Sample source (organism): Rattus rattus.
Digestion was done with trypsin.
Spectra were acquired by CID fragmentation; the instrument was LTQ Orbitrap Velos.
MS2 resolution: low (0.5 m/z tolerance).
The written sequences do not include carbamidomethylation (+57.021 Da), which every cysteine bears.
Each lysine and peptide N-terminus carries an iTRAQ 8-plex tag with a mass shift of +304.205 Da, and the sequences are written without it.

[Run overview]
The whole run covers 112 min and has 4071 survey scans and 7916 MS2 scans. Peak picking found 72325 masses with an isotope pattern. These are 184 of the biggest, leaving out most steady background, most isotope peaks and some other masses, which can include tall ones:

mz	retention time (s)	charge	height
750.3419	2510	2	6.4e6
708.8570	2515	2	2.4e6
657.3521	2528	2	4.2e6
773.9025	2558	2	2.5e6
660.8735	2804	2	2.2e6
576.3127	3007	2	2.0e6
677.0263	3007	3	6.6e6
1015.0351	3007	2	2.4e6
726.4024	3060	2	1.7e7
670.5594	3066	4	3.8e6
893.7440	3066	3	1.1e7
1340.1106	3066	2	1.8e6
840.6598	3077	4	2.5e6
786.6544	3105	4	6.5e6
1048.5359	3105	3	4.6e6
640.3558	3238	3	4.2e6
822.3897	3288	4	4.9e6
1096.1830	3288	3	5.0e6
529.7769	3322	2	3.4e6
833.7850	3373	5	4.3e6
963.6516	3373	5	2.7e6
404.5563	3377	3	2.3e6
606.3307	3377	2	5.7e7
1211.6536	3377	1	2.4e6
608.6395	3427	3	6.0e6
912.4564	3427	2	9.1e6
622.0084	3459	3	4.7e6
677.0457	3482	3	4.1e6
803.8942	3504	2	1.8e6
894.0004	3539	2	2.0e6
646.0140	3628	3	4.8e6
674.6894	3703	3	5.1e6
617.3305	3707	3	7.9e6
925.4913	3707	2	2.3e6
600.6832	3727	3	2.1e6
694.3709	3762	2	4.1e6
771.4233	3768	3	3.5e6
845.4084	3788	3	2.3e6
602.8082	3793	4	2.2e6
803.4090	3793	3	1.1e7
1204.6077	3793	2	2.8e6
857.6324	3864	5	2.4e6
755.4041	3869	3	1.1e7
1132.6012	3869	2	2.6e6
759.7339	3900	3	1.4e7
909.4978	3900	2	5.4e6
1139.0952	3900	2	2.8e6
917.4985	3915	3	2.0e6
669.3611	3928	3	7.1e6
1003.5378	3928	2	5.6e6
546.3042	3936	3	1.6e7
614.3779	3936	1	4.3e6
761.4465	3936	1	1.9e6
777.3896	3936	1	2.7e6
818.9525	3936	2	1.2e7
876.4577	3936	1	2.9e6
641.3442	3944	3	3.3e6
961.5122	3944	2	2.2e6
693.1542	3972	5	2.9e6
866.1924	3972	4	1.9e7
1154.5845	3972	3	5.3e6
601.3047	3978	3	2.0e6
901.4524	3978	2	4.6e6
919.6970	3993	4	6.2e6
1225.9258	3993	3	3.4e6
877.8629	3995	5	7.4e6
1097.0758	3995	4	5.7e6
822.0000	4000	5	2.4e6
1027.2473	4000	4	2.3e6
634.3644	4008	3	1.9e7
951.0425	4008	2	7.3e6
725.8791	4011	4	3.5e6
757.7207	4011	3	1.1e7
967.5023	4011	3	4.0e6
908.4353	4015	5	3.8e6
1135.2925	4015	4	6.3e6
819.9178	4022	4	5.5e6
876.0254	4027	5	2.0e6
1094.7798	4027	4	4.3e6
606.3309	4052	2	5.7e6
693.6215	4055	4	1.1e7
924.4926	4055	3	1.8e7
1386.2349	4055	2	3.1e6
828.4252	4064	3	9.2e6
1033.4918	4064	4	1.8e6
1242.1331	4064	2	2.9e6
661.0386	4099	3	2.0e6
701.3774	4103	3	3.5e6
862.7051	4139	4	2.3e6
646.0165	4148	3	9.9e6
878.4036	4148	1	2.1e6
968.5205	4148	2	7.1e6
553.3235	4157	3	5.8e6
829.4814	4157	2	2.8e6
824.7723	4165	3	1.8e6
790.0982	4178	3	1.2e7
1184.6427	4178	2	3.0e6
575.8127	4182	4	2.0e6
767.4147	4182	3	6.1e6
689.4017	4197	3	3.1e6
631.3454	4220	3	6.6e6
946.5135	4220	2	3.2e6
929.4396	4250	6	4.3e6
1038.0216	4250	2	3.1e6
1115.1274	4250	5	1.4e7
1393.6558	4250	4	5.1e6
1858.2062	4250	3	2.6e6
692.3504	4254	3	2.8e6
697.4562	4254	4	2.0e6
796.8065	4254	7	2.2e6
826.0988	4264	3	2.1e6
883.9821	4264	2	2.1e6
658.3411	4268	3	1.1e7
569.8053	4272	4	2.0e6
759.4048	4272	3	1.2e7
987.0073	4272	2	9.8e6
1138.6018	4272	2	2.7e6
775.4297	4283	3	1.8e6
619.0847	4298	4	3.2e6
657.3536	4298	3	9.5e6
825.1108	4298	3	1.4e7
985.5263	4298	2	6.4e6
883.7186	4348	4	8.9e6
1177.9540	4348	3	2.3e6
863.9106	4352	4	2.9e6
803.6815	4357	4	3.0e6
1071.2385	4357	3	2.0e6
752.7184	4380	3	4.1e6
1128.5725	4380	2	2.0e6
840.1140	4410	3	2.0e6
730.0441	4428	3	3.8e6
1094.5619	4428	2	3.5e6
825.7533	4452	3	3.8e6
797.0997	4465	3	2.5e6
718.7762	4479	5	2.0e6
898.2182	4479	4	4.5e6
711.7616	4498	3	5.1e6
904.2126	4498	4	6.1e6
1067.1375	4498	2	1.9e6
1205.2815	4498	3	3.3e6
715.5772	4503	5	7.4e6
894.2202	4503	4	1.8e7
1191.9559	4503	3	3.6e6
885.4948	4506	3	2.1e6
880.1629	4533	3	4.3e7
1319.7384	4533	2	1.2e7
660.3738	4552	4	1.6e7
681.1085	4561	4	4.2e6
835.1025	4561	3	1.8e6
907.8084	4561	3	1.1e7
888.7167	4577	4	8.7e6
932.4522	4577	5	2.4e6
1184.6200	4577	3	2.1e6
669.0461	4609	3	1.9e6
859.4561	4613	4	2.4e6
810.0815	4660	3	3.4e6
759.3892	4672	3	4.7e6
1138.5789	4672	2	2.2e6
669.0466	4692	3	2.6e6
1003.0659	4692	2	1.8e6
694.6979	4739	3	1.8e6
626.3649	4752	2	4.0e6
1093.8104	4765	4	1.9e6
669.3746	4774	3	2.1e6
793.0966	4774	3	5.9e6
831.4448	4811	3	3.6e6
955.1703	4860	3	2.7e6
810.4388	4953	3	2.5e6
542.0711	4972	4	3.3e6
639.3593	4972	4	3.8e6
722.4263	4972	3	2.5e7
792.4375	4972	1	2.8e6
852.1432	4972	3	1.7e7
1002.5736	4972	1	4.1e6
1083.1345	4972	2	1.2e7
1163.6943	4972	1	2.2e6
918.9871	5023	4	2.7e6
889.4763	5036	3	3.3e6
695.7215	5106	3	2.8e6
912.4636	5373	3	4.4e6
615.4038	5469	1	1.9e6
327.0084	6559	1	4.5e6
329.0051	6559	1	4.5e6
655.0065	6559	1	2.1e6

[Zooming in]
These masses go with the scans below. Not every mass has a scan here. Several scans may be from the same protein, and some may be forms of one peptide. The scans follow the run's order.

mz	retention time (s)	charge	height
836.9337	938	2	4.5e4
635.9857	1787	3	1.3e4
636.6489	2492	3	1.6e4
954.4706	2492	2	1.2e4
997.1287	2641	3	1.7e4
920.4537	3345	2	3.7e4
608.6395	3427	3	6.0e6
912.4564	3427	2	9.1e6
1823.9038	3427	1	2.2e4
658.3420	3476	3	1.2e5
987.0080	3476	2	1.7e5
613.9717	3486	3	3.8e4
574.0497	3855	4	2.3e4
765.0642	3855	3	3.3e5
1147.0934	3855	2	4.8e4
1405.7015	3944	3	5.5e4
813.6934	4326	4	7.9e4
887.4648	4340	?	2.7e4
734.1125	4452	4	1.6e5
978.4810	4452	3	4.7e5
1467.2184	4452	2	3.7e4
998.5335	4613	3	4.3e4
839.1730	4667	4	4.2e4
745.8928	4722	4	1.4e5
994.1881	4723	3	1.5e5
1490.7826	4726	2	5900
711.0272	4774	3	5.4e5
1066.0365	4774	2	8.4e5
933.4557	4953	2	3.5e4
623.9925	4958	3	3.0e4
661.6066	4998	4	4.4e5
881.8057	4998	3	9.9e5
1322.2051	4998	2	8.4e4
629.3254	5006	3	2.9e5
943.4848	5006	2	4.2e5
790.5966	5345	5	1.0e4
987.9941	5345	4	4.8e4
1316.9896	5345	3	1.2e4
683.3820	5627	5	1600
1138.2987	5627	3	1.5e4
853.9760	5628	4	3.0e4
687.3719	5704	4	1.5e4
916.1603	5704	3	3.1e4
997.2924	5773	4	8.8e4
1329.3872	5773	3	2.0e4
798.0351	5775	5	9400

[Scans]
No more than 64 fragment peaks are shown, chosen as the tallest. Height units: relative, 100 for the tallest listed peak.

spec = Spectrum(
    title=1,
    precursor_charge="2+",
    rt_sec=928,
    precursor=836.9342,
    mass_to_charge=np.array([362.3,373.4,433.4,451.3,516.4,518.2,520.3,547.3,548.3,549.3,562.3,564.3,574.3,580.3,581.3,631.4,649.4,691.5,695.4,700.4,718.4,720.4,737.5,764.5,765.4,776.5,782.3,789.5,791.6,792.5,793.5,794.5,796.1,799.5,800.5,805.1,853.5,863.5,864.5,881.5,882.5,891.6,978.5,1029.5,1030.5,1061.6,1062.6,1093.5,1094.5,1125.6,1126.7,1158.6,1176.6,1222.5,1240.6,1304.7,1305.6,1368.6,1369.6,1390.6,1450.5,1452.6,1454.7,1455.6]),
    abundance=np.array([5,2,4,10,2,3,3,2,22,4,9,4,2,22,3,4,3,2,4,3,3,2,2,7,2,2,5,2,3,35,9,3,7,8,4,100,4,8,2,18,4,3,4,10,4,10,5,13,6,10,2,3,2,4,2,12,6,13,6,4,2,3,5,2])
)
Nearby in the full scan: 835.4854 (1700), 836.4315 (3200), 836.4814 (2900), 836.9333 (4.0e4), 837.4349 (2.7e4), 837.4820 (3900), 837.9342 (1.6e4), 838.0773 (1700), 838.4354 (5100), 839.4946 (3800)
Best candidate: GADM(ox)SVPDEK
Certainty: near certain, 99%
Protein: Ankyrin repeat and FYVE domain containing 1 (Ankfy1, A0A8I5Y6Q8, Rattus norvegicus)
Fragment ions:
362.3 b1
451.3 y1
520.3 a3
548.3 b3
549.3 b3 iso1
562.3 y2-H2O
580.3 y2
581.3 y2 iso1
764.5 b5-H2O
765.4 b5-H2O iso1
782.3 b5
792.5 y4
793.5 y4 iso1
853.5 a6
863.5 b6-H2O
864.5 b6-H2O iso1
881.5 b6
882.5 b6 iso1
891.6 y5
1093.5 b8
1094.5 b8 iso1
1125.6 y7
1126.7 y7 iso1
1222.5 b9

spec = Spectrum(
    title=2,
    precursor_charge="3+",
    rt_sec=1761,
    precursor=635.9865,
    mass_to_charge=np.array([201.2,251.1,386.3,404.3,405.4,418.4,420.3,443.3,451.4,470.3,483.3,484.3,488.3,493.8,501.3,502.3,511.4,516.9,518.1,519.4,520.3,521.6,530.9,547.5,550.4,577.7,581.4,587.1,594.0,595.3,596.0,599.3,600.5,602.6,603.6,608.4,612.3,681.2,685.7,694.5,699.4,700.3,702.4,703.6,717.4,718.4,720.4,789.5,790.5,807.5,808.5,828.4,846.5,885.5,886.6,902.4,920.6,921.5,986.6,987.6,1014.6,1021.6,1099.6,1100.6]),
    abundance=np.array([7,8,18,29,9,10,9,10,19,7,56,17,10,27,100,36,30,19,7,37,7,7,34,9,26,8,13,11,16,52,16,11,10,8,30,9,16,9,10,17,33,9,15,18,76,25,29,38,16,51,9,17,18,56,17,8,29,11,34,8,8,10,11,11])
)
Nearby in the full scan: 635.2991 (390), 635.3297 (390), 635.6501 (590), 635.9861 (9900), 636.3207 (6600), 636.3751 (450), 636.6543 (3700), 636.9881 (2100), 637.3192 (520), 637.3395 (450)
Best candidate: VDNSSLTGE(-h2o)SEPQTR
Certainty: toss-up, 50%
Other possibilities: VDNSSLT(-h2o)GESEPQTR, long shot, 20%
Protein: Sodium/potassium-transporting ATPase subunit alpha-1 (Atp1a1, P06685, Rattus norvegicus) (or a close relative), if the peptide is right
Fragment ions (top candidate):
251.1 y4(2+)
404.3 b1 or y3
443.3 y8(2+)
483.3 y4-H2O
484.3 y4-H2O iso1
493.8 y9(2+)
501.3 y4
502.3 y4 iso1
511.4 b7(2+)
519.4 b2
520.3 b2 iso1
530.9 b8-H2O(2+)
550.4 y10(2+)
594.0 y11(2+)
595.3 b9(2+)
612.3 y5-H2O
694.5 y13(2+) or b11-H2O(2+)
699.4 y6-H2O
702.4 b4-H2O
703.6 b11(2+)
717.4 y6
718.4 y6 iso1
720.4 b4
789.5 b5-H2O
807.5 b5
808.5 b5 iso1
828.4 y7
885.5 y8
886.6 y8 iso1
902.4 b6-H2O
920.6 b6
921.5 b6 iso1
986.6 y9
987.6 y9 iso1
1021.6 b7
1099.6 y10

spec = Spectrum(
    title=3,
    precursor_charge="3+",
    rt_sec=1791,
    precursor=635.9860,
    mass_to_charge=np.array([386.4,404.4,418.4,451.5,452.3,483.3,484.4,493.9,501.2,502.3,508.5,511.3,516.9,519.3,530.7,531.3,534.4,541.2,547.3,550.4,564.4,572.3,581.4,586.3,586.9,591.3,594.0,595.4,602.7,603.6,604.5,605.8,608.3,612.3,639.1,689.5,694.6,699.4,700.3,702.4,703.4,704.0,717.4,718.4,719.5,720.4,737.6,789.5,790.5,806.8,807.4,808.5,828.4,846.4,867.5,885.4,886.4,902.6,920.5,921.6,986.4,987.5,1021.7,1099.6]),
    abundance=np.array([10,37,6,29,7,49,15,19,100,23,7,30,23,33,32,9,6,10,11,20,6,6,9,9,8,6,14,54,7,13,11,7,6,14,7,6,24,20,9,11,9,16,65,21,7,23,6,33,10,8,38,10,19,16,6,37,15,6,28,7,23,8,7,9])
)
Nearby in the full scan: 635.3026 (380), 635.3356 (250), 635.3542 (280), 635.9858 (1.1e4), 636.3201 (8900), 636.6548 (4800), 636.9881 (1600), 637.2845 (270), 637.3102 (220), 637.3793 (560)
Best candidate: not identified

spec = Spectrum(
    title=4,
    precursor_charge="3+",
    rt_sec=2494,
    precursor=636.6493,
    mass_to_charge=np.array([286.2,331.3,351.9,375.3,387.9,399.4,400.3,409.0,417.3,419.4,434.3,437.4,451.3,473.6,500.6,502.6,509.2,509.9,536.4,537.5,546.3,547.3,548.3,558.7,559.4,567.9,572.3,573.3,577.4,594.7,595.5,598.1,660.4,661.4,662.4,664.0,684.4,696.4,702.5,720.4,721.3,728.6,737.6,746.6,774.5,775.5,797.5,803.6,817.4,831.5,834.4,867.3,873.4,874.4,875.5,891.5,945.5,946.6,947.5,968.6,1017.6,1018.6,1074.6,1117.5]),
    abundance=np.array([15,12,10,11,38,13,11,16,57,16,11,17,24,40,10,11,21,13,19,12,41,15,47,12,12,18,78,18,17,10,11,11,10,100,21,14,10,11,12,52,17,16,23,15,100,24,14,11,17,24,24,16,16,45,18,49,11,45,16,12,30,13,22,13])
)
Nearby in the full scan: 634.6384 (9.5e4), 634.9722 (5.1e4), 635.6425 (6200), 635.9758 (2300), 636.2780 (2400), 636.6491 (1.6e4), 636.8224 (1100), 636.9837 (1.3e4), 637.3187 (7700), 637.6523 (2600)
Best candidate: NELLGDAGNSSENQR
Certainty: near certain, 99%
Protein: Isoform 1 of Vesicle transport through interaction with t-SNAREs homolog 1A (Vti1a, Q9JI51-2, Rattus norvegicus) (or a close relative)
Fragment ions:
286.2 y2-NH3
387.9 b4(2+)
417.3 y3
419.4 b1
509.2 b7(2+)
546.3 y4
547.3 y4 iso1
548.3 b2
567.9 y11(2+)
661.4 b3
662.4 b3 iso1
720.4 y6
721.3 y6 iso1
746.6 b12(2+) or a4
774.5 b4
775.5 b4 iso1
803.6 b13(2+)
817.4 y7-NH3
831.5 b5
834.4 y7
891.5 y8
946.6 b6
947.5 b6 iso1
1017.6 b7
1018.6 b7 iso1
1074.6 b8
1117.5 y11-NH3

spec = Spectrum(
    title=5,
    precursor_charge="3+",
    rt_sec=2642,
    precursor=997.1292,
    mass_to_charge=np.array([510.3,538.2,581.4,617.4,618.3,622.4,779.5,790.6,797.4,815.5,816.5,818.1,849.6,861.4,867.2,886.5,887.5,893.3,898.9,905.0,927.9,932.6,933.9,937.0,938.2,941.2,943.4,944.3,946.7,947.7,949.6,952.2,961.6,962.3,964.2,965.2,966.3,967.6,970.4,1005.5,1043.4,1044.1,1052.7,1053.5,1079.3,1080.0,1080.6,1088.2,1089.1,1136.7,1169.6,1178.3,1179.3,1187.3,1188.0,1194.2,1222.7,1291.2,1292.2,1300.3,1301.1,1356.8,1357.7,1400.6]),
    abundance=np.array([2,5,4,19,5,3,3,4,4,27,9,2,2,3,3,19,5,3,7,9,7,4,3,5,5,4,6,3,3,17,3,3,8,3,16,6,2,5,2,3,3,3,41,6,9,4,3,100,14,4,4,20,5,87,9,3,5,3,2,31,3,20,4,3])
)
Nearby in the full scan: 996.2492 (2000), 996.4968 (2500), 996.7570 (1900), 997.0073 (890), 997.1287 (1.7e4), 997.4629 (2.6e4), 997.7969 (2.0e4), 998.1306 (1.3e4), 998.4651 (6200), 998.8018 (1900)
Best candidate: ESTPATNGCTGDANGHTQAPTPELSTA
Certainty: near certain, 99%
Protein: Inositol-3-phosphate synthase 1 (Isyna1, Q6AYK3, Rattus norvegicus)
Fragment ions:
617.4 y6
618.3 y6 iso1
622.4 b3
790.6 b5
815.5 y8
816.5 y8 iso1
886.5 y9
887.5 y9 iso1
964.2 y19(2+)
1005.5 b7
1052.7 b18(2+)
1079.3 b19-H2O(2+)
1088.2 b19(2+)
1178.3 b21-H2O(2+)
1187.3 b21(2+)
1222.7 b9
1300.3 b23(2+)
1356.8 b24(2+)

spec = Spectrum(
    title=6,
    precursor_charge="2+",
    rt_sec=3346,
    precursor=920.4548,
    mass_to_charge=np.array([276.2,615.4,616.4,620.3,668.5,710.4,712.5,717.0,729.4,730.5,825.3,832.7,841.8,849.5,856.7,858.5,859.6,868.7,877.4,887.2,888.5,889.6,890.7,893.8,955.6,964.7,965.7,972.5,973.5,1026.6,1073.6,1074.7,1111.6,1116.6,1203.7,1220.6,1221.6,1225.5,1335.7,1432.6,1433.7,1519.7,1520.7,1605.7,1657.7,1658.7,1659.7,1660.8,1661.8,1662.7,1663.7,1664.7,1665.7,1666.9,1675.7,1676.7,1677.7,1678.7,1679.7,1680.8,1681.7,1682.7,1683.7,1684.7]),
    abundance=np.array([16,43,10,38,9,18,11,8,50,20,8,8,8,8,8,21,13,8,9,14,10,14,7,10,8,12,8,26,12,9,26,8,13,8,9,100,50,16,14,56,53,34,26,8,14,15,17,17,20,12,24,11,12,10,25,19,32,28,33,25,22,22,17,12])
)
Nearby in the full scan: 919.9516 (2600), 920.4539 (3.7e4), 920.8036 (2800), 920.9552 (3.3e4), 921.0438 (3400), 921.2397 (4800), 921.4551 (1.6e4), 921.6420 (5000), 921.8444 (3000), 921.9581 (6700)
Best candidate: unidentified

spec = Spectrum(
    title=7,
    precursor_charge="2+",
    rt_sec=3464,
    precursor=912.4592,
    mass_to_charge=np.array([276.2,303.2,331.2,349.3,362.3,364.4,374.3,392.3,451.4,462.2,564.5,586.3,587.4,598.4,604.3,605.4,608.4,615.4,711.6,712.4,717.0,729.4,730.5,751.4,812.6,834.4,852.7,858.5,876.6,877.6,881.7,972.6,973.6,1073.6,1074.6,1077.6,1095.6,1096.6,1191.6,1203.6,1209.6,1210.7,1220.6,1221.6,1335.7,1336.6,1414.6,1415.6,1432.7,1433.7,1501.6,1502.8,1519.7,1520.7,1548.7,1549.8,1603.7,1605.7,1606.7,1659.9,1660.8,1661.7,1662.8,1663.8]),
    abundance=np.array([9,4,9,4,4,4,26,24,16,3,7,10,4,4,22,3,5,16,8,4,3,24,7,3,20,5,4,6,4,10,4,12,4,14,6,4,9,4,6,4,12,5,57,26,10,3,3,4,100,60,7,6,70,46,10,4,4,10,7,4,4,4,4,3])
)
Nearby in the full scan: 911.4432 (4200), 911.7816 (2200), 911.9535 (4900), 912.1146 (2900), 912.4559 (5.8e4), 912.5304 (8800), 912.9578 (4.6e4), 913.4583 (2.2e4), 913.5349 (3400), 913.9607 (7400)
Best candidate: SPDFTNENPLETR
Certainty: near certain, 99%
Protein: Sodium/potassium-transporting ATPase subunit alpha-1 (Atp1a1, P06685, Rattus norvegicus)
Fragment ions:
276.2 y2
364.4 a1
392.3 b1
586.3 b3-H2O
587.4 b3-H2O iso1
598.4 y5-NH3
604.3 b3
605.4 b3 iso1
615.4 y5
717.0 y12(2+)
729.4 y6
730.5 y6 iso1
751.4 b4
834.4 b5-H2O
858.5 y7
972.6 y8
973.6 y8 iso1
1073.6 y9
1074.6 y9 iso1
1077.6 b7-H2O
1095.6 b7
1096.6 b7 iso1
1191.6 b8-H2O
1203.6 y10-NH3
1209.6 b8
1210.7 b8 iso1
1220.6 y10
1221.6 y10 iso1
1335.7 y11
1336.6 y11 iso1
1415.6 y12-NH3
1432.7 y12
1433.7 y12 iso1
1548.7 b11
1549.8 b11 iso1

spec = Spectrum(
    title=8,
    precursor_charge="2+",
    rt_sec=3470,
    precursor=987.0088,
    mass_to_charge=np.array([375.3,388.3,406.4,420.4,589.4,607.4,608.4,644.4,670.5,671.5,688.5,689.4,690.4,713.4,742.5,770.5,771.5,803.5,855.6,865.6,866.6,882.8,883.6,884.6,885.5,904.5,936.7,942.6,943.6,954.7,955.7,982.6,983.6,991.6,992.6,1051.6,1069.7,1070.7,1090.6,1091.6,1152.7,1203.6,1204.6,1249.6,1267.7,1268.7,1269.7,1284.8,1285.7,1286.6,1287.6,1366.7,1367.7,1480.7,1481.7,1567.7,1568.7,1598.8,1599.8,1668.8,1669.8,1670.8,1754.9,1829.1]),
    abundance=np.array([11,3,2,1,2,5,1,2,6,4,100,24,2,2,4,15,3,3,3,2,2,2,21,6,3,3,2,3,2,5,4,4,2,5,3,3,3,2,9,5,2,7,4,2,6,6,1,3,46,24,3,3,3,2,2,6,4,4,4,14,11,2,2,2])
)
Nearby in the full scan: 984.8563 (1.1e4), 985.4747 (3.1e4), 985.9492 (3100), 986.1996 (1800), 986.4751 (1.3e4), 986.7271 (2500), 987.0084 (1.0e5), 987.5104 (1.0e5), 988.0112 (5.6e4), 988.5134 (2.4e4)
Best candidate: TSNYLVSTDPTDLSR
Certainty: near certain, 99%
Protein: Tubby-like protein (Tulp3, F1M656, Rattus norvegicus)
Fragment ions:
375.3 y3
406.4 b1
589.4 b3-H2O
607.4 b3
608.4 b3 iso1
670.5 y6-H2O
688.5 y6
689.4 y6 iso1
742.5 a4
770.5 b4
771.5 b4 iso1
803.5 y7
855.6 a5
865.6 b5-H2O
883.6 b5
884.6 b5 iso1
904.5 y8
954.7 a6
982.6 b6
983.6 b6 iso1
991.6 y9
992.6 y9 iso1
1051.6 b7-H2O
1069.7 b7
1070.7 b7 iso1
1090.6 y10
1091.6 y10 iso1
1152.7 b8-H2O
1203.6 y11
1204.6 y11 iso1
1267.7 b9-H2O
1285.7 b9
1286.6 b9 iso1
1366.7 y12
1367.7 y12 iso1
1480.7 y13
1481.7 y13 iso1
1567.7 y14
1568.7 y14 iso1
1598.8 b12
1599.8 b12 iso1

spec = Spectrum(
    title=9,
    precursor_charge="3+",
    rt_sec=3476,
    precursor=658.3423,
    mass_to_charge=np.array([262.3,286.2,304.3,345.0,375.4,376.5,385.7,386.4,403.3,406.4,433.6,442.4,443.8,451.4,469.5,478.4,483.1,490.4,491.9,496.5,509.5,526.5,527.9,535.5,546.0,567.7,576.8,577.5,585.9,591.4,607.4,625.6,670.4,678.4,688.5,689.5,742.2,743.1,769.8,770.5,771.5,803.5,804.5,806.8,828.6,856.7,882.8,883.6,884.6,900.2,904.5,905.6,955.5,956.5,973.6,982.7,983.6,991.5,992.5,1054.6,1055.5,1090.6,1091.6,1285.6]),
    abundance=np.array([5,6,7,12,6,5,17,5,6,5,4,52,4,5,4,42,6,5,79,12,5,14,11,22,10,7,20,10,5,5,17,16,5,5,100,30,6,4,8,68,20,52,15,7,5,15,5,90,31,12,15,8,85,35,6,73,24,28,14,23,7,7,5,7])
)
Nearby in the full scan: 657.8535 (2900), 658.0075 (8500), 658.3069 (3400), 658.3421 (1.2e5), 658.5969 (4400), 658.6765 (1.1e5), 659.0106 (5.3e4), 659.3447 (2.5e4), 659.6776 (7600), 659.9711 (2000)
The same neutral mass as scan 8, at another charge and at about the same time. Shared peaks include scan 8's b5, b6, y3, y6, y7, y8, y9 and y10.
Best candidate: TSNYLVSTDPTDLSR
Certainty: near certain, 99%
Protein: Tubby-like protein (Tulp3, F1M656, Rattus norvegicus)
Fragment ions:
262.3 y2
345.0 y6(2+)
375.4 y3
406.4 b1
442.4 b5(2+)
443.8 y8-H2O(2+)
490.4 y4
491.9 b6(2+)
496.5 y9(2+)
526.5 b7-H2O(2+)
535.5 b7(2+)
546.0 y10(2+)
585.9 b8(2+)
591.4 y5
607.4 b3
670.4 y6-H2O
688.5 y6
689.5 y6 iso1
770.5 b4
771.5 b4 iso1
803.5 y7
804.5 y7 iso1
856.7 b13(2+)
883.6 b5
884.6 b5 iso1
900.2 b14(2+)
904.5 y8
905.6 y8 iso1
973.6 y9-H2O
982.7 b6
983.6 b6 iso1
991.5 y9
992.5 y9 iso1
1090.6 y10
1091.6 y10 iso1

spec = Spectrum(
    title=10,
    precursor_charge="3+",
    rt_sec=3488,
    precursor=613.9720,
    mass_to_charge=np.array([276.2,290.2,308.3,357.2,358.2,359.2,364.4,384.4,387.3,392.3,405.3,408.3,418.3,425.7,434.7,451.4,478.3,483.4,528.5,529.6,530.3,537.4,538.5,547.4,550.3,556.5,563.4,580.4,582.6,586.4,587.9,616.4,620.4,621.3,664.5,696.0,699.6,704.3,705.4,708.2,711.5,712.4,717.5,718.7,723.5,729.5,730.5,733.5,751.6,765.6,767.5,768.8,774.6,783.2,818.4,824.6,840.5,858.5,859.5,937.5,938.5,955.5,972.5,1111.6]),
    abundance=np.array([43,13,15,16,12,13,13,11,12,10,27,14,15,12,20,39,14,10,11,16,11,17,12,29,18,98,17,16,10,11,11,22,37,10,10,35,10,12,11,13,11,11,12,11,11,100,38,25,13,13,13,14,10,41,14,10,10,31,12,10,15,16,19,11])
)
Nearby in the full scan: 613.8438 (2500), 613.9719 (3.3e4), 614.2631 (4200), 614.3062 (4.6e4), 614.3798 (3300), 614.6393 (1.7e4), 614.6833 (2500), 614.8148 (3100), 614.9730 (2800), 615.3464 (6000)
Relative to scan 7, the neutral mass is about 15.99 Da heavier. Shared peaks include scan 7's b1, y2, y6, y7 and y8. Moved by the same mass: that scan's b3 to 620.4, b4 to 767.5, b7 to 1111.6.
Best candidate: SP(ox)DFTNENPLETR
Certainty: likely, 70%
Protein: Sodium/potassium-transporting ATPase subunit alpha-1 (Atp1a1, P06685, Rattus norvegicus), if the peptide is right
Fragment ions:
276.2 y2
308.3 y5(2+)
364.4 a1
387.3 y3-H2O
392.3 b1
405.3 y3
537.4 y9(2+)
547.4 b7-H2O(2+)
556.5 b7(2+)
620.4 b3
621.3 b3 iso1
712.4 y6-NH3
729.5 y6
730.5 y6 iso1
767.5 b4
783.2 b11(2+)
824.6 b12-H2O(2+)
840.5 a5 or y7-H2O
858.5 y7
859.5 y7 iso1
972.5 y8
1111.6 b7

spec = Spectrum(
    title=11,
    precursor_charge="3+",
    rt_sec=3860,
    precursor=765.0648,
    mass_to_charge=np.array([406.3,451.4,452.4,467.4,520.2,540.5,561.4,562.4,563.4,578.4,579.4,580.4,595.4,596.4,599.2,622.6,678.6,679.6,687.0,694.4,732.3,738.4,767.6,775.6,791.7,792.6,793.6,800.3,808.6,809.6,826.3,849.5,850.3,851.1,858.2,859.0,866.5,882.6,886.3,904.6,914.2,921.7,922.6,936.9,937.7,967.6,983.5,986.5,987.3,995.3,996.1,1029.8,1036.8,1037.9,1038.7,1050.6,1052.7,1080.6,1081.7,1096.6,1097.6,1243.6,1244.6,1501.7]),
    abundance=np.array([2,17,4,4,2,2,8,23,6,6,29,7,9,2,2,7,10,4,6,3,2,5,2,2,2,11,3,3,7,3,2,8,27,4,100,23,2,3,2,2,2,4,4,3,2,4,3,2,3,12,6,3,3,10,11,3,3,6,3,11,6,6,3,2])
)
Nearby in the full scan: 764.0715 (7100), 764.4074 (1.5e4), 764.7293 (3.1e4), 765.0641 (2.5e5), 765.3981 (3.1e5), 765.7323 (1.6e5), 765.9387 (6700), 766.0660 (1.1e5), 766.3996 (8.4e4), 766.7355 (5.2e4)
Best candidate: FGIEDTLM(diox)EENVQK
Certainty: very likely, 90%
Protein: Secretagogin (Scgn, Q6R556, Rattus norvegicus)
Fragment ions:
451.4 y1
561.4 y2-H2O
562.4 y2-NH3
563.4 y2-NH3 iso1
579.4 y2
580.4 y2 iso1
678.6 y3
679.6 y3 iso1
687.0 b9(2+)
775.6 y4-NH3
792.6 y4
793.6 y4 iso1
808.6 b11(2+)
858.2 b12(2+)
866.5 b5
904.6 y5-NH3
967.6 b6
1050.6 y6
1080.6 b7
1081.7 b7 iso1
1243.6 b8
1244.6 b8 iso1
1501.7 b10

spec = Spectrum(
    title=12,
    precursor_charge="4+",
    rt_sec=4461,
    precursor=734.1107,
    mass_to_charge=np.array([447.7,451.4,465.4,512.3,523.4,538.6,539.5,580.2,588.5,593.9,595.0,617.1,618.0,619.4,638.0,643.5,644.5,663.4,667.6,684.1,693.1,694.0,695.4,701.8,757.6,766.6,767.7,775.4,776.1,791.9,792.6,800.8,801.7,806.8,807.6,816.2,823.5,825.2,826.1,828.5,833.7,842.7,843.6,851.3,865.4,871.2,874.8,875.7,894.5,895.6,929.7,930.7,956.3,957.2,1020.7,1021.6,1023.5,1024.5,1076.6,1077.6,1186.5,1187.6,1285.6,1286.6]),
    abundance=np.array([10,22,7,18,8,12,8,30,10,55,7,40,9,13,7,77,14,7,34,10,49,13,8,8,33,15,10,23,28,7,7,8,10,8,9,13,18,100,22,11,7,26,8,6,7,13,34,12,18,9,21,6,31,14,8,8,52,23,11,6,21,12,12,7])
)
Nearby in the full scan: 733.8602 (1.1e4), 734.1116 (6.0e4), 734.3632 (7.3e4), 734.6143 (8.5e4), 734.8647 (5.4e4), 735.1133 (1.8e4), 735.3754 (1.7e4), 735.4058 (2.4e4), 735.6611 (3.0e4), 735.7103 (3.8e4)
Best candidate: WGDAGAEYVMESTGVFTTM(ox)EK
Certainty: near certain, 99%
Protein: a variant or close relative of Glyceraldehyde-3-phosphate dehydrogenase (Gapdh, P04797, Rattus norvegicus)
Fragment ions:
451.4 y1
465.4 y5(2+)
588.5 y7(2+)
617.1 y8(2+)
663.4 b3
667.6 y9(2+)
684.1 b10-H2O(2+)
693.1 b10(2+)
757.6 b11(2+)
775.4 y11(2+)
791.9 b12-H2O(2+)
800.8 b12(2+)
828.5 y4
851.3 b13(2+)
871.2 b14-H2O(2+)
929.7 y5 or b15(2+)
1076.6 y6
1077.6 y6 iso1

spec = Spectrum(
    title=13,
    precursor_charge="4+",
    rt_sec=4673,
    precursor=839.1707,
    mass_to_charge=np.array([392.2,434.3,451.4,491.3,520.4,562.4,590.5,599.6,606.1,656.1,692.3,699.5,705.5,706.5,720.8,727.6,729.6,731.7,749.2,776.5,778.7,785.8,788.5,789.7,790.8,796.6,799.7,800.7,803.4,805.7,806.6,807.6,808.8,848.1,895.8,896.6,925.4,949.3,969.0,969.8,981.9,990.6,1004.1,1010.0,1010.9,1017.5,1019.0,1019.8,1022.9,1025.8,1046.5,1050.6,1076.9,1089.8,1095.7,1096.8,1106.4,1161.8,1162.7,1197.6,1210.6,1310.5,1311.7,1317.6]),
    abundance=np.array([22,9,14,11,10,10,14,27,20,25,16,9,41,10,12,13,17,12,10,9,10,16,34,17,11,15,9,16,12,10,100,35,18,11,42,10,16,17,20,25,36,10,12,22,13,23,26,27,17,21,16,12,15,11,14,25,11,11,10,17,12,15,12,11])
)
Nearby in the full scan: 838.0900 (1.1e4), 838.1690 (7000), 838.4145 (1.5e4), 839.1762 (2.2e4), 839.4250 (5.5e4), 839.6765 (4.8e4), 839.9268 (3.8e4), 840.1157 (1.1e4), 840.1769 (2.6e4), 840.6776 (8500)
Best candidate: EDGVTPFM(ox)IFFKDGLEM(diox)EKC
Certainty: likely, 80%
Other possibilities: EDGVTP(ox)FMIFFKDGLEM(diox)EKC, long shot, 5%
Protein: Translationally-controlled tumor protein (Tpt1, P63029, Rattus norvegicus)
Fragment ions (top candidate):
434.3 b1
705.5 b4
706.5 b4 iso1
729.6 b10(2+)
788.5 b5-H2O
789.7 b5-H2O iso1
806.6 b5
807.6 b5 iso1
949.3 y10(2+)
1019.0 b12(2+)
1022.9 y11(2+)
1050.6 b7
1076.9 b13(2+)
1161.8 b15(2+)
1197.6 b8
1310.5 b9
1311.7 b9 iso1
1317.6 y8

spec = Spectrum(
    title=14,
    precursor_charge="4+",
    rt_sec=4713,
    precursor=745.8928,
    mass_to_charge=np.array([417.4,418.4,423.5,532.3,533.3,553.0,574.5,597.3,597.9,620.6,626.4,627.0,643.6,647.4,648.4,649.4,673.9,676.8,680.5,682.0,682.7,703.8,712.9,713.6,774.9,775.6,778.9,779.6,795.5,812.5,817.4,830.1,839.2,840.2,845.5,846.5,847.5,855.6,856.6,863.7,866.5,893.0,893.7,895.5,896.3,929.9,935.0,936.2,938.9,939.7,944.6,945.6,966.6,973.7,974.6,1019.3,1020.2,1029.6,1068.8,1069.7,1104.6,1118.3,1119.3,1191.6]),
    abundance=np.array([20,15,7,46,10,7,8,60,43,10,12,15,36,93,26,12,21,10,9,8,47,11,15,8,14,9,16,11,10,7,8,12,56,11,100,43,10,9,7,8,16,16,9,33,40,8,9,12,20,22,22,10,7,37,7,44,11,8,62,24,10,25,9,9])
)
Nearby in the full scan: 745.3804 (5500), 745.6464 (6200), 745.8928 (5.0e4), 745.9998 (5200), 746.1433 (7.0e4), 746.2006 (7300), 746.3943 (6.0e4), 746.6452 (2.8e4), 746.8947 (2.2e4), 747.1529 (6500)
Best candidate: IFDDAYKSQLSCVVVDDIER
Certainty: near certain, 99%
Protein: Vesicle-fusing ATPase (Nsf, Q9QUL6, Rattus norvegicus)
Fragment ions:
417.4 y3
423.5 y7(2+)
532.3 y4
533.3 y4 iso1
553.0 y9(2+)
647.4 y5
648.4 y5 iso1
680.5 b3
795.5 b4
839.2 b9(2+)
845.5 y7
846.5 y7 iso1
866.5 b5
895.5 b10(2+)
944.6 y8
945.6 y8 iso1
1019.3 b12(2+)
1029.6 b6
1068.8 b13(2+)
1104.6 y9
1118.3 b14(2+)
1191.6 y10

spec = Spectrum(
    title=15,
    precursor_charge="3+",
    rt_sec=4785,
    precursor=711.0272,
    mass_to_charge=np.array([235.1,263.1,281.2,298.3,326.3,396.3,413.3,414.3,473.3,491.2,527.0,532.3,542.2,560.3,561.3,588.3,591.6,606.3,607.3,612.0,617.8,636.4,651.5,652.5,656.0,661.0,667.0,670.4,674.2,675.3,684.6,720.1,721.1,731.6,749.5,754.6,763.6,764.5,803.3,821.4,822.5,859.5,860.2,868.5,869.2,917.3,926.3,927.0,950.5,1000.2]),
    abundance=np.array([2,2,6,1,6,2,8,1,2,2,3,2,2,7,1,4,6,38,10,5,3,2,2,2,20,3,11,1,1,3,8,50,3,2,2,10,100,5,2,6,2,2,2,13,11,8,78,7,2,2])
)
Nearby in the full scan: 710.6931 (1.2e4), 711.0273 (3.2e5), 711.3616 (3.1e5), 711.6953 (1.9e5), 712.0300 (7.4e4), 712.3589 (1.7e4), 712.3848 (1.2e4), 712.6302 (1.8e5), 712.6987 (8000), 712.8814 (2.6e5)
Best candidate: FLALM(ox)REEGASPLDFD
Certainty: near certain, 99%
Protein: Vesicle-fusing ATPase (Nsf, Q9QUL6, Rattus norvegicus)
Fragment ions:
263.1 y2-H2O
281.2 y2
527.0 b6(2+)
588.3 y5-H2O
591.6 b7(2+)
606.3 y5
607.3 y5 iso1
656.0 b8(2+)
684.6 b9(2+)
720.1 b10(2+)
754.6 b11-H2O(2+)
763.6 b11(2+)
821.4 y8
822.5 y8 iso1
859.5 b13-H2O(2+)
868.5 b13(2+) or a5
917.3 b14-H2O(2+)
926.3 b14(2+)
950.5 y9

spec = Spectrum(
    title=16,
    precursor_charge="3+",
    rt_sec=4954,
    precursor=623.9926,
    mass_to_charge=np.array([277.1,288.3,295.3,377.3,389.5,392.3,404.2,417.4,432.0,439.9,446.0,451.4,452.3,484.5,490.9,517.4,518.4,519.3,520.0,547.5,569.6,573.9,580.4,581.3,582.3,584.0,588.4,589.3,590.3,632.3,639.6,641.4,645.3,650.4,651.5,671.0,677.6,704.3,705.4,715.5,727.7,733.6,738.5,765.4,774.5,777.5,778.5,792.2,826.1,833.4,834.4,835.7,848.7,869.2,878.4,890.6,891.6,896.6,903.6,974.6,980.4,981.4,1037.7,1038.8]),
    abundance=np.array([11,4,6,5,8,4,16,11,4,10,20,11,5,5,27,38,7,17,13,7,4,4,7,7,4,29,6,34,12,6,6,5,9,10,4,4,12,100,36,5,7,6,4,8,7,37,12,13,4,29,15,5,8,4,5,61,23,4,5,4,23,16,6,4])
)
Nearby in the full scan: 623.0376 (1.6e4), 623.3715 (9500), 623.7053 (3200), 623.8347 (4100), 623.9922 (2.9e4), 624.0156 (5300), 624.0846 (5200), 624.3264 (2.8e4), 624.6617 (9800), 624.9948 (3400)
Best candidate: VLPYIFEDPDW(ox)R
Certainty: likely, 65%
Other possibilities: VLPYIFEDP(ox)DWR, long shot, 10%
Protein: HID1 domain containing (Hid1, D4A0C3, Rattus norvegicus), if the peptide is right
Fragment ions (top candidate):
295.3 y4(2+)
377.3 y2
389.5 b4(2+)
404.2 b1
417.4 y6(2+)
446.0 b5(2+)
490.9 y7(2+)
517.4 b2
518.4 b2 iso1
519.3 b6(2+)
584.0 b7(2+)
589.3 y4
590.3 y4 iso1
641.4 b8(2+)
677.6 y10(2+)
704.3 y5
705.4 y5 iso1
777.5 b4
778.5 b4 iso1
833.4 y6
834.4 y6 iso1
848.7 b11(2+)
890.6 b5
891.6 b5 iso1
980.4 y7
981.4 y7 iso1
1037.7 b6
1038.8 b6 iso1

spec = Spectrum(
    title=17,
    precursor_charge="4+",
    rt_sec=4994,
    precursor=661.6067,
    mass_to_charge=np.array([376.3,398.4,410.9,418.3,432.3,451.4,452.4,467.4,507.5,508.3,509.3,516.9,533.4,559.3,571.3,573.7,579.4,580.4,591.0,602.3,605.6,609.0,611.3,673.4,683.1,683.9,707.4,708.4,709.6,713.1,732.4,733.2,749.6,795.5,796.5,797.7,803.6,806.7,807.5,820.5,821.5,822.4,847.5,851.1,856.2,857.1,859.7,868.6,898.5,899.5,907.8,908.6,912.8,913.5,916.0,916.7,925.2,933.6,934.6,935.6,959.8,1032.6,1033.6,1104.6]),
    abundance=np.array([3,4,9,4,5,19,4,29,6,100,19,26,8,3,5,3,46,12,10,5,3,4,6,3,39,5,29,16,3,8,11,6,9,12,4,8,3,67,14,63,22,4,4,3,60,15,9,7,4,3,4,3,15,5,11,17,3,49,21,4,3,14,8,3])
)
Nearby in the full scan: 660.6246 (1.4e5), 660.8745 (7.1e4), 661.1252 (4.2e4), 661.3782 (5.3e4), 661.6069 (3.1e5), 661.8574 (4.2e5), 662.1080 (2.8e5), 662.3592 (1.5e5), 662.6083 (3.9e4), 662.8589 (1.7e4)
Best candidate: ATDDIIVNW(diox)VNGTLSEAGK
Certainty: very likely, 90%
Protein: Plastin-3 (Pls3, Q63598, Rattus norvegicus)
Fragment ions:
376.3 b1
398.4 y5(2+)
410.9 b5(2+)
451.4 y1
452.4 y1 iso1
467.4 b6(2+)
508.3 y2
509.3 y2 iso1
516.9 b7(2+)
579.4 y3
580.4 y3 iso1
591.0 y9(2+)
683.1 b9(2+)
707.4 b4
708.4 y4
709.6 y4 iso1
732.4 b10(2+)
749.6 y11(2+)
795.5 y5
796.5 y5 iso1
797.7 y12-H2O(2+)
806.7 y12(2+)
820.5 b5
821.5 b5 iso1
856.2 y13(2+)
859.7 b13-H2O(2+)
868.6 b13(2+)
912.8 y14(2+)
916.0 b14-H2O(2+)
933.6 b6
934.6 b6 iso1
1032.6 b7
1033.6 b7 iso1

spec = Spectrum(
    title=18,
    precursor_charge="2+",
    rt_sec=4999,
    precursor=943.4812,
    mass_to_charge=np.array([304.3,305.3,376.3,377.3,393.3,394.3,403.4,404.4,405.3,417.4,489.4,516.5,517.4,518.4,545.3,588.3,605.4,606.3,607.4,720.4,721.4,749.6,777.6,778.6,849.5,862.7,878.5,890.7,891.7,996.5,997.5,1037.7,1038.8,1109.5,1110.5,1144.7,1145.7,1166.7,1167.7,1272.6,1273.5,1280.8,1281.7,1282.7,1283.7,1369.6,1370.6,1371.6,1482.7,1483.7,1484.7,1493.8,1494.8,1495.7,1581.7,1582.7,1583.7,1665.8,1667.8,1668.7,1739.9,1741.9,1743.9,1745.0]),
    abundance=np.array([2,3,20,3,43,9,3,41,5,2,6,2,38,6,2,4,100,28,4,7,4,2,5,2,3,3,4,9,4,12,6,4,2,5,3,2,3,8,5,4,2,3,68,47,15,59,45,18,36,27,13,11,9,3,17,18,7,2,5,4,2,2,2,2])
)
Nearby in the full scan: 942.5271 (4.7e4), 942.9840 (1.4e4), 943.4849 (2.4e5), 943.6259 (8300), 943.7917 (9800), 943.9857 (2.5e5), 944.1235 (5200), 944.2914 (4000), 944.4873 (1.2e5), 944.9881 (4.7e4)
Best candidate: VLPYIFEDPDW(diox)R
Certainty: very likely, 90%
Protein: HID1 domain containing (Hid1, D4A0C3, Rattus norvegicus)
Fragment ions:
376.3 a1
393.3 y2
394.3 y2 iso1
404.4 b1
405.3 b1 iso1
489.4 a2
517.4 b2
518.4 b2 iso1
588.3 y4-NH3
605.4 y4
606.3 y4 iso1
720.4 y5
721.4 y5 iso1
777.6 b4
778.6 b4 iso1
849.5 y6
862.7 a5
890.7 b5
891.7 b5 iso1
996.5 y7
997.5 y7 iso1
1037.7 b6
1038.8 b6 iso1
1109.5 y8
1110.5 y8 iso1
1166.7 b7
1167.7 b7 iso1
1272.6 y9
1273.5 y9 iso1
1281.7 b8
1282.7 b8 iso1
1369.6 y10
1370.6 y10 iso1
1482.7 y11
1483.7 y11 iso1
1493.8 b10
1494.8 b10 iso1

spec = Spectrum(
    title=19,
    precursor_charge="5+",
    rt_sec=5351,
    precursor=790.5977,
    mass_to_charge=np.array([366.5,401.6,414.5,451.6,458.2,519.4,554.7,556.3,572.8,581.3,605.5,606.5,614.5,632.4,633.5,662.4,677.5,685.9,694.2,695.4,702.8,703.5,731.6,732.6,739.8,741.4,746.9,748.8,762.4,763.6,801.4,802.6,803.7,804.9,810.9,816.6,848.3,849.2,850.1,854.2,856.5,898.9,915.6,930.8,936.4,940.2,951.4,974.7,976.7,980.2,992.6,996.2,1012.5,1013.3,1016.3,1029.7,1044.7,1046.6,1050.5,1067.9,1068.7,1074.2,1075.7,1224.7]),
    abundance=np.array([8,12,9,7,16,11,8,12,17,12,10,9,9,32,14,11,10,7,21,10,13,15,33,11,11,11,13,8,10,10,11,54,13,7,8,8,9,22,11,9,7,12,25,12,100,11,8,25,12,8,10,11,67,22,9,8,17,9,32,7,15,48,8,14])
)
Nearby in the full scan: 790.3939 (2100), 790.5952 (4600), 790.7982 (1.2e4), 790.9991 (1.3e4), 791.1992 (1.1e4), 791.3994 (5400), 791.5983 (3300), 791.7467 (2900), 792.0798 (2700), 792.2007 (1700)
Best candidate: VDIVAINDPFIDLNYM(ox)VYM(ox)FQYDSTHGK
Certainty: near certain, 98%
Protein: Glyceraldehyde-3-phosphate dehydrogenase (Gapdh, P04797, Rattus norvegicus)
Fragment ions:
451.6 y1
519.4 b2
556.3 y7(2+)
614.5 b3-H2O
632.4 b3
633.5 b3 iso1
694.2 y9(2+)
703.5 a4
731.6 b4
732.6 b4 iso1
802.6 b5
803.7 b5 iso1
816.6 y5-NH3
915.6 b6
1012.5 y22(3+)
1029.7 b7
1224.7 y17(2+) or b9-NH3

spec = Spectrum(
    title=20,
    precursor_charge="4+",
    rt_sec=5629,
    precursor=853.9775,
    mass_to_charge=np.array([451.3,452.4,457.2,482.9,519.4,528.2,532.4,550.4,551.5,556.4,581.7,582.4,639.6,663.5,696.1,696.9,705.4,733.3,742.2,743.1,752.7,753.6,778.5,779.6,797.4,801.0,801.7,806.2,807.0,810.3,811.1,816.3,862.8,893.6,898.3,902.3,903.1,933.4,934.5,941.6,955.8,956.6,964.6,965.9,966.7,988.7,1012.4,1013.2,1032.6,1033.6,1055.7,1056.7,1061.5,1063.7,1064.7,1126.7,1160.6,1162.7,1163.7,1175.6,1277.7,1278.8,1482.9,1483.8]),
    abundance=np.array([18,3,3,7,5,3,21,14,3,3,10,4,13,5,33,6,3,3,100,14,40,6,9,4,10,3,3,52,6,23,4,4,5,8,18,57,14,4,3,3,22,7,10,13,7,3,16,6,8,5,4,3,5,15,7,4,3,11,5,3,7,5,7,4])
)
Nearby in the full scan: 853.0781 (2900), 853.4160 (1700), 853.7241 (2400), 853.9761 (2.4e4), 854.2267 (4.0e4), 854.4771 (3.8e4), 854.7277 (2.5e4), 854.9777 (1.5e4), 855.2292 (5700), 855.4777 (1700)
Best candidate: TISSSLAVVDLIDAIQPGCINYDLVK
Certainty: near certain, 99%
Protein: Plastin-3 (Pls3, Q63598, Rattus norvegicus)
Fragment ions:
451.3 y1
452.4 y1 iso1
519.4 b2
532.4 y2-H2O or b8(2+)
550.4 y2
551.5 y2 iso1
639.6 b10(2+)
663.5 y3
696.1 b11(2+)
742.2 y10(2+)
752.7 b12(2+)
778.5 y4
779.6 y4 iso1
801.0 b13-H2O(2+)
806.2 y11(2+)
810.3 b13(2+)
893.6 b6
898.3 y13(2+)
902.3 b15(2+)
941.6 y5
955.8 y14(2+)
964.6 b7
1012.4 y15(2+)
1055.7 y6
1056.7 y6 iso1
1063.7 b8
1064.7 b8 iso1
1162.7 b9
1163.7 b9 iso1
1175.6 y18(2+)
1277.7 b10
1278.8 b10 iso1
1482.9 y10
1483.8 y10 iso1

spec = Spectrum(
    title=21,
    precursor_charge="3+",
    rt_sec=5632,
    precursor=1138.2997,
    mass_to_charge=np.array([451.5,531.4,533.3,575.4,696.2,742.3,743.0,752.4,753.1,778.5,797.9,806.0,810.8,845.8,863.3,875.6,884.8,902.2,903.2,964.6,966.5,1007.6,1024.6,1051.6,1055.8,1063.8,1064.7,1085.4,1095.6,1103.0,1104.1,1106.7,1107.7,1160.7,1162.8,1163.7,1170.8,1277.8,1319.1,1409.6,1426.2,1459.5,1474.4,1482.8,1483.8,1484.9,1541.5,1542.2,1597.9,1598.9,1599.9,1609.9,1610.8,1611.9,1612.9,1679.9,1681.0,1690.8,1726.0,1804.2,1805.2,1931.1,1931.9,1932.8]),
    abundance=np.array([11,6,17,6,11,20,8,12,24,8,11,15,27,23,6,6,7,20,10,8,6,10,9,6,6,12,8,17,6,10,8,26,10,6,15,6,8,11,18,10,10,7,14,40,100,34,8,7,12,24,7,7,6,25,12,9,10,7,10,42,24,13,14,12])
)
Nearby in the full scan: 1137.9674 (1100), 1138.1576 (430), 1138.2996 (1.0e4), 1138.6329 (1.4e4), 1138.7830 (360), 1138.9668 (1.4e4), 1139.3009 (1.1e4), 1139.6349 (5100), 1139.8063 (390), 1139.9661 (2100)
The same neutral mass as scan 20, in a different charge state and at about the same time. Recurring here: that scan's b10, b15(2+), y1, y4, y6, y10, y10(2+) and y11(2+).
Best candidate: TISSSLAVVDLIDAIQPGCINYDLVK
Certainty: very likely, 90%
Protein: Plastin-3 (Pls3, Q63598, Rattus norvegicus)
Fragment ions:
451.5 y1
533.3 y2-NH3
742.3 y10(2+)
778.5 y4
806.0 y11(2+)
845.8 b14(2+)
875.6 b6-H2O
902.2 b15(2+)
964.6 b7
966.5 b16(2+)
1055.8 y6
1063.8 b8
1064.7 b8 iso1
1162.8 b9
1163.7 b9 iso1
1170.8 b20-H2O(2+)
1277.8 b10
1482.8 y10
1931.1 b16
1931.9 b16 iso1

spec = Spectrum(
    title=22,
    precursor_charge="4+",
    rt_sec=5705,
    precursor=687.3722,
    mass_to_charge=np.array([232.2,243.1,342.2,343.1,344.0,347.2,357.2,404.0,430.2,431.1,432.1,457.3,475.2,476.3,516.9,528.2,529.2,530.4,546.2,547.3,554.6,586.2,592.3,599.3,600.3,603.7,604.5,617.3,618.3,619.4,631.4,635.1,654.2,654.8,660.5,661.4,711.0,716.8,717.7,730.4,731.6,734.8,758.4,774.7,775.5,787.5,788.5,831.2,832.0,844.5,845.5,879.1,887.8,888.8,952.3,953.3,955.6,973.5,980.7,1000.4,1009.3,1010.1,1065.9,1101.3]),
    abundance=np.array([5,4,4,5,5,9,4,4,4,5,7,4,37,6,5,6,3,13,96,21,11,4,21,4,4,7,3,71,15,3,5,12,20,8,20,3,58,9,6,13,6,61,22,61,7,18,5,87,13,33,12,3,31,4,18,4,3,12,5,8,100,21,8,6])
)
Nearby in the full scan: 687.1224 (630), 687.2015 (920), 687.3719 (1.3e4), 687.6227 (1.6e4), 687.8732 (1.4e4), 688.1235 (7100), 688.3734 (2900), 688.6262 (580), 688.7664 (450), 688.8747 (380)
Best candidate: RTDEPGVFILDLLEGGLAAQDGR
Certainty: near certain, 99%
Protein: Ligand of Numb protein X 2 (Lnx2, A6K1B2, Rattus norvegicus)
Fragment ions:
232.2 y2
347.2 y3
457.3 y4-H2O
475.2 y4
476.3 y4 iso1
530.4 b7(2+)
546.2 y5
547.3 y5 iso1
599.3 y6-H2O
617.3 y6
618.3 y6 iso1
660.5 b9(2+)
716.8 b10(2+)
730.4 y7
731.6 y7 iso1
774.7 b11(2+)
787.5 y8
831.2 b12(2+)
844.5 y9
845.5 y9 iso1
887.8 b13(2+)
952.3 b14(2+)
955.6 y10-H2O
973.5 y10
980.7 b15(2+)
1009.3 b16(2+)
1065.9 b17(2+)
1101.3 b18(2+)

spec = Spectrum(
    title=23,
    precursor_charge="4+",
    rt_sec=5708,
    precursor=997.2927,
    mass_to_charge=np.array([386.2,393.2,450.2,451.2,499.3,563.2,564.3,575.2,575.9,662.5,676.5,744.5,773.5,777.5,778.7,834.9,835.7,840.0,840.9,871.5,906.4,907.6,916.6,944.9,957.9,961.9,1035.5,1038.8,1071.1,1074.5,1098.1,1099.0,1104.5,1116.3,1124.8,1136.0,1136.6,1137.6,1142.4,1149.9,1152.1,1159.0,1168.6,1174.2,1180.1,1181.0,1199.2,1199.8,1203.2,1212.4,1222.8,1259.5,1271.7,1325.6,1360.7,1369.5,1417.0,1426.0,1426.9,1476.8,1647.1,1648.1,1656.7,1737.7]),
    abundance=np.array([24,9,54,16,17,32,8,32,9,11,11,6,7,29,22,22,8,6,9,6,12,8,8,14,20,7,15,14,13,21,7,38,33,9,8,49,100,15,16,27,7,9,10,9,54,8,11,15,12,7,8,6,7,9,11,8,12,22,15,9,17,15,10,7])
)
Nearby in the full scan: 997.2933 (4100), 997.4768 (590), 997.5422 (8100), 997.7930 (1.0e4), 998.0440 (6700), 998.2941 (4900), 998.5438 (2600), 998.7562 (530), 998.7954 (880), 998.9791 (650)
Best candidate: AILKDPPVILYDEATSSLDSITEETILGAM(ox)R
Certainty: near certain, 99%
Protein: Iron-sulfur clusters transporter ABCB7, mitochondrial (Abcb7, Q704E8, Rattus norvegicus)
Fragment ions:
393.2 y3
450.2 y4
451.2 y4 iso1
563.2 y5
564.3 y5 iso1
575.2 b5(2+)
676.5 y6
777.5 y7
834.9 b10(2+)
906.4 y8
916.6 b11(2+)
1035.5 y9
1038.8 b13(2+)
1074.5 b14(2+)
1124.8 b15(2+)
1136.6 y10
1137.6 y10 iso1
1149.9 b5
1168.6 b16(2+)
1259.5 b18-H2O(2+)
1369.5 b20(2+)
1417.0 b21-H2O(2+)
1426.0 b21(2+) or b8-NH3
1647.1 b25-H2O(2+)

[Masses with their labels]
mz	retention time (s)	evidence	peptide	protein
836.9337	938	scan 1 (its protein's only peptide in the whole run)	GADM(ox)SVPDEK	Ankfy1 (rests on one peptide)
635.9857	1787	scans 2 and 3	VDNSSLTGE(-h2o)SEPQTR (uncertain)	Atp1a1 (or a close relative), if the peptide is right
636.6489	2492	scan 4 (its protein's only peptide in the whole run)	NELLGDAGNSSENQR	Vti1a (or a close relative) (rests on one peptide)
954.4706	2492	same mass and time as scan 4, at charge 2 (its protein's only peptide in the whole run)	NELLGDAGNSSENQR	Vti1a (or a close relative) (rests on one peptide)
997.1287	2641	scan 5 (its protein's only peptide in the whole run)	ESTPATNGCTGDANGHTQAPTPELSTA	Isyna1 (rests on one peptide)
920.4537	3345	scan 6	unknown	-
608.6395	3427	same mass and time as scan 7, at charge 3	SPDFTNENPLETR	Atp1a1
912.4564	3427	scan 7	SPDFTNENPLETR	Atp1a1
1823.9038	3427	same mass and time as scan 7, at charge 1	SPDFTNENPLETR	Atp1a1
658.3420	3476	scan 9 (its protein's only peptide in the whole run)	TSNYLVSTDPTDLSR	Tulp3 (rests on one peptide)
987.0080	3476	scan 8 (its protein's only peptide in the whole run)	TSNYLVSTDPTDLSR	Tulp3 (rests on one peptide)
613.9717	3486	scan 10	SP(ox)DFTNENPLETR (uncertain)	Atp1a1, if the peptide is right
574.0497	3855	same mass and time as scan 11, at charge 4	FGIEDTLM(diox)EENVQK	Scgn
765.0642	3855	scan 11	FGIEDTLM(diox)EENVQK	Scgn
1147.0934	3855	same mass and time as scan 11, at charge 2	FGIEDTLM(diox)EENVQK	Scgn
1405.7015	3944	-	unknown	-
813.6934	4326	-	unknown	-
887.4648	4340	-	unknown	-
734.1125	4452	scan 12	WGDAGAEYVMESTGVFTTM(ox)EK	a variant or close relative of Gapdh
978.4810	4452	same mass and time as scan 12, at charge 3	WGDAGAEYVMESTGVFTTM(ox)EK	a variant or close relative of Gapdh
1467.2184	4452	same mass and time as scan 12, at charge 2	WGDAGAEYVMESTGVFTTM(ox)EK	a variant or close relative of Gapdh
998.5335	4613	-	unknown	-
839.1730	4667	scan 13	EDGVTPFM(ox)IFFKDGLEM(diox)EKC (site uncertain)	Tpt1
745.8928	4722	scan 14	IFDDAYKSQLSCVVVDDIER	Nsf
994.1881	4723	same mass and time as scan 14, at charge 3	IFDDAYKSQLSCVVVDDIER	Nsf
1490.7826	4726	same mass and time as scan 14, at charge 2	IFDDAYKSQLSCVVVDDIER	Nsf
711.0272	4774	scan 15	FLALM(ox)REEGASPLDFD	Nsf
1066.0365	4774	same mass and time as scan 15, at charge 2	FLALM(ox)REEGASPLDFD	Nsf
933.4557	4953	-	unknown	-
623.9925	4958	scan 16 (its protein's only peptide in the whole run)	VLPYIFEDPDW(ox)R (uncertain)	Hid1, if the peptide is right (rests on one peptide)
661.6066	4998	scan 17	ATDDIIVNW(diox)VNGTLSEAGK	Pls3
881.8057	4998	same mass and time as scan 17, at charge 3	ATDDIIVNW(diox)VNGTLSEAGK	Pls3
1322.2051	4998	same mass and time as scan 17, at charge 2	ATDDIIVNW(diox)VNGTLSEAGK	Pls3
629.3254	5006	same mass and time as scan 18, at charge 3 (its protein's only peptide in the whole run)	VLPYIFEDPDW(diox)R	Hid1 (rests on one peptide)
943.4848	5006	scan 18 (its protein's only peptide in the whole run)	VLPYIFEDPDW(diox)R	Hid1 (rests on one peptide)
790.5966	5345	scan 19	VDIVAINDPFIDLNYM(ox)VYM(ox)FQYDSTHGK	Gapdh
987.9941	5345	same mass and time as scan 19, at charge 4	VDIVAINDPFIDLNYM(ox)VYM(ox)FQYDSTHGK	Gapdh
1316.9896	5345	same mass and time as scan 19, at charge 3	VDIVAINDPFIDLNYM(ox)VYM(ox)FQYDSTHGK	Gapdh
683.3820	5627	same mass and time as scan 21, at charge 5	TISSSLAVVDLIDAIQPGCINYDLVK	Pls3
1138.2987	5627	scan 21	TISSSLAVVDLIDAIQPGCINYDLVK	Pls3
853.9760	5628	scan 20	TISSSLAVVDLIDAIQPGCINYDLVK	Pls3
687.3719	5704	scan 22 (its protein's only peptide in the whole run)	RTDEPGVFILDLLEGGLAAQDGR	Lnx2 (rests on one peptide)
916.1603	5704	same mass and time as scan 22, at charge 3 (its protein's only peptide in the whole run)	RTDEPGVFILDLLEGGLAAQDGR	Lnx2 (rests on one peptide)
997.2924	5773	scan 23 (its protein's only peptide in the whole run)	AILKDPPVILYDEATSSLDSITEETILGAM(ox)R	Abcb7 (rests on one peptide)
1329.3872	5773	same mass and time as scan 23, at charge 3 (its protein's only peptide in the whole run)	AILKDPPVILYDEATSSLDSITEETILGAM(ox)R	Abcb7 (rests on one peptide)
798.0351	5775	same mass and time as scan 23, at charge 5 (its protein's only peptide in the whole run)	AILKDPPVILYDEATSSLDSITEETILGAM(ox)R	Abcb7 (rests on one peptide)

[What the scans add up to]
- Scans 12 and 19: 2 peptides of Glyceraldehyde-3-phosphate dehydrogenase (Gapdh, P04797, Rattus norvegicus) or of its close relatives.
- Scans 14 and 15: 2 peptides of Vesicle-fusing ATPase (Nsf, Q9QUL6, Rattus norvegicus). These scans cover residues 588-607 and 729-744 of its 744 residues.
- Scans 17, 20 and 21: 2 peptides of Plastin-3 (Pls3, Q63598, Rattus norvegicus). These scans cover residues 519-537 and 548-573 of its 630 residues.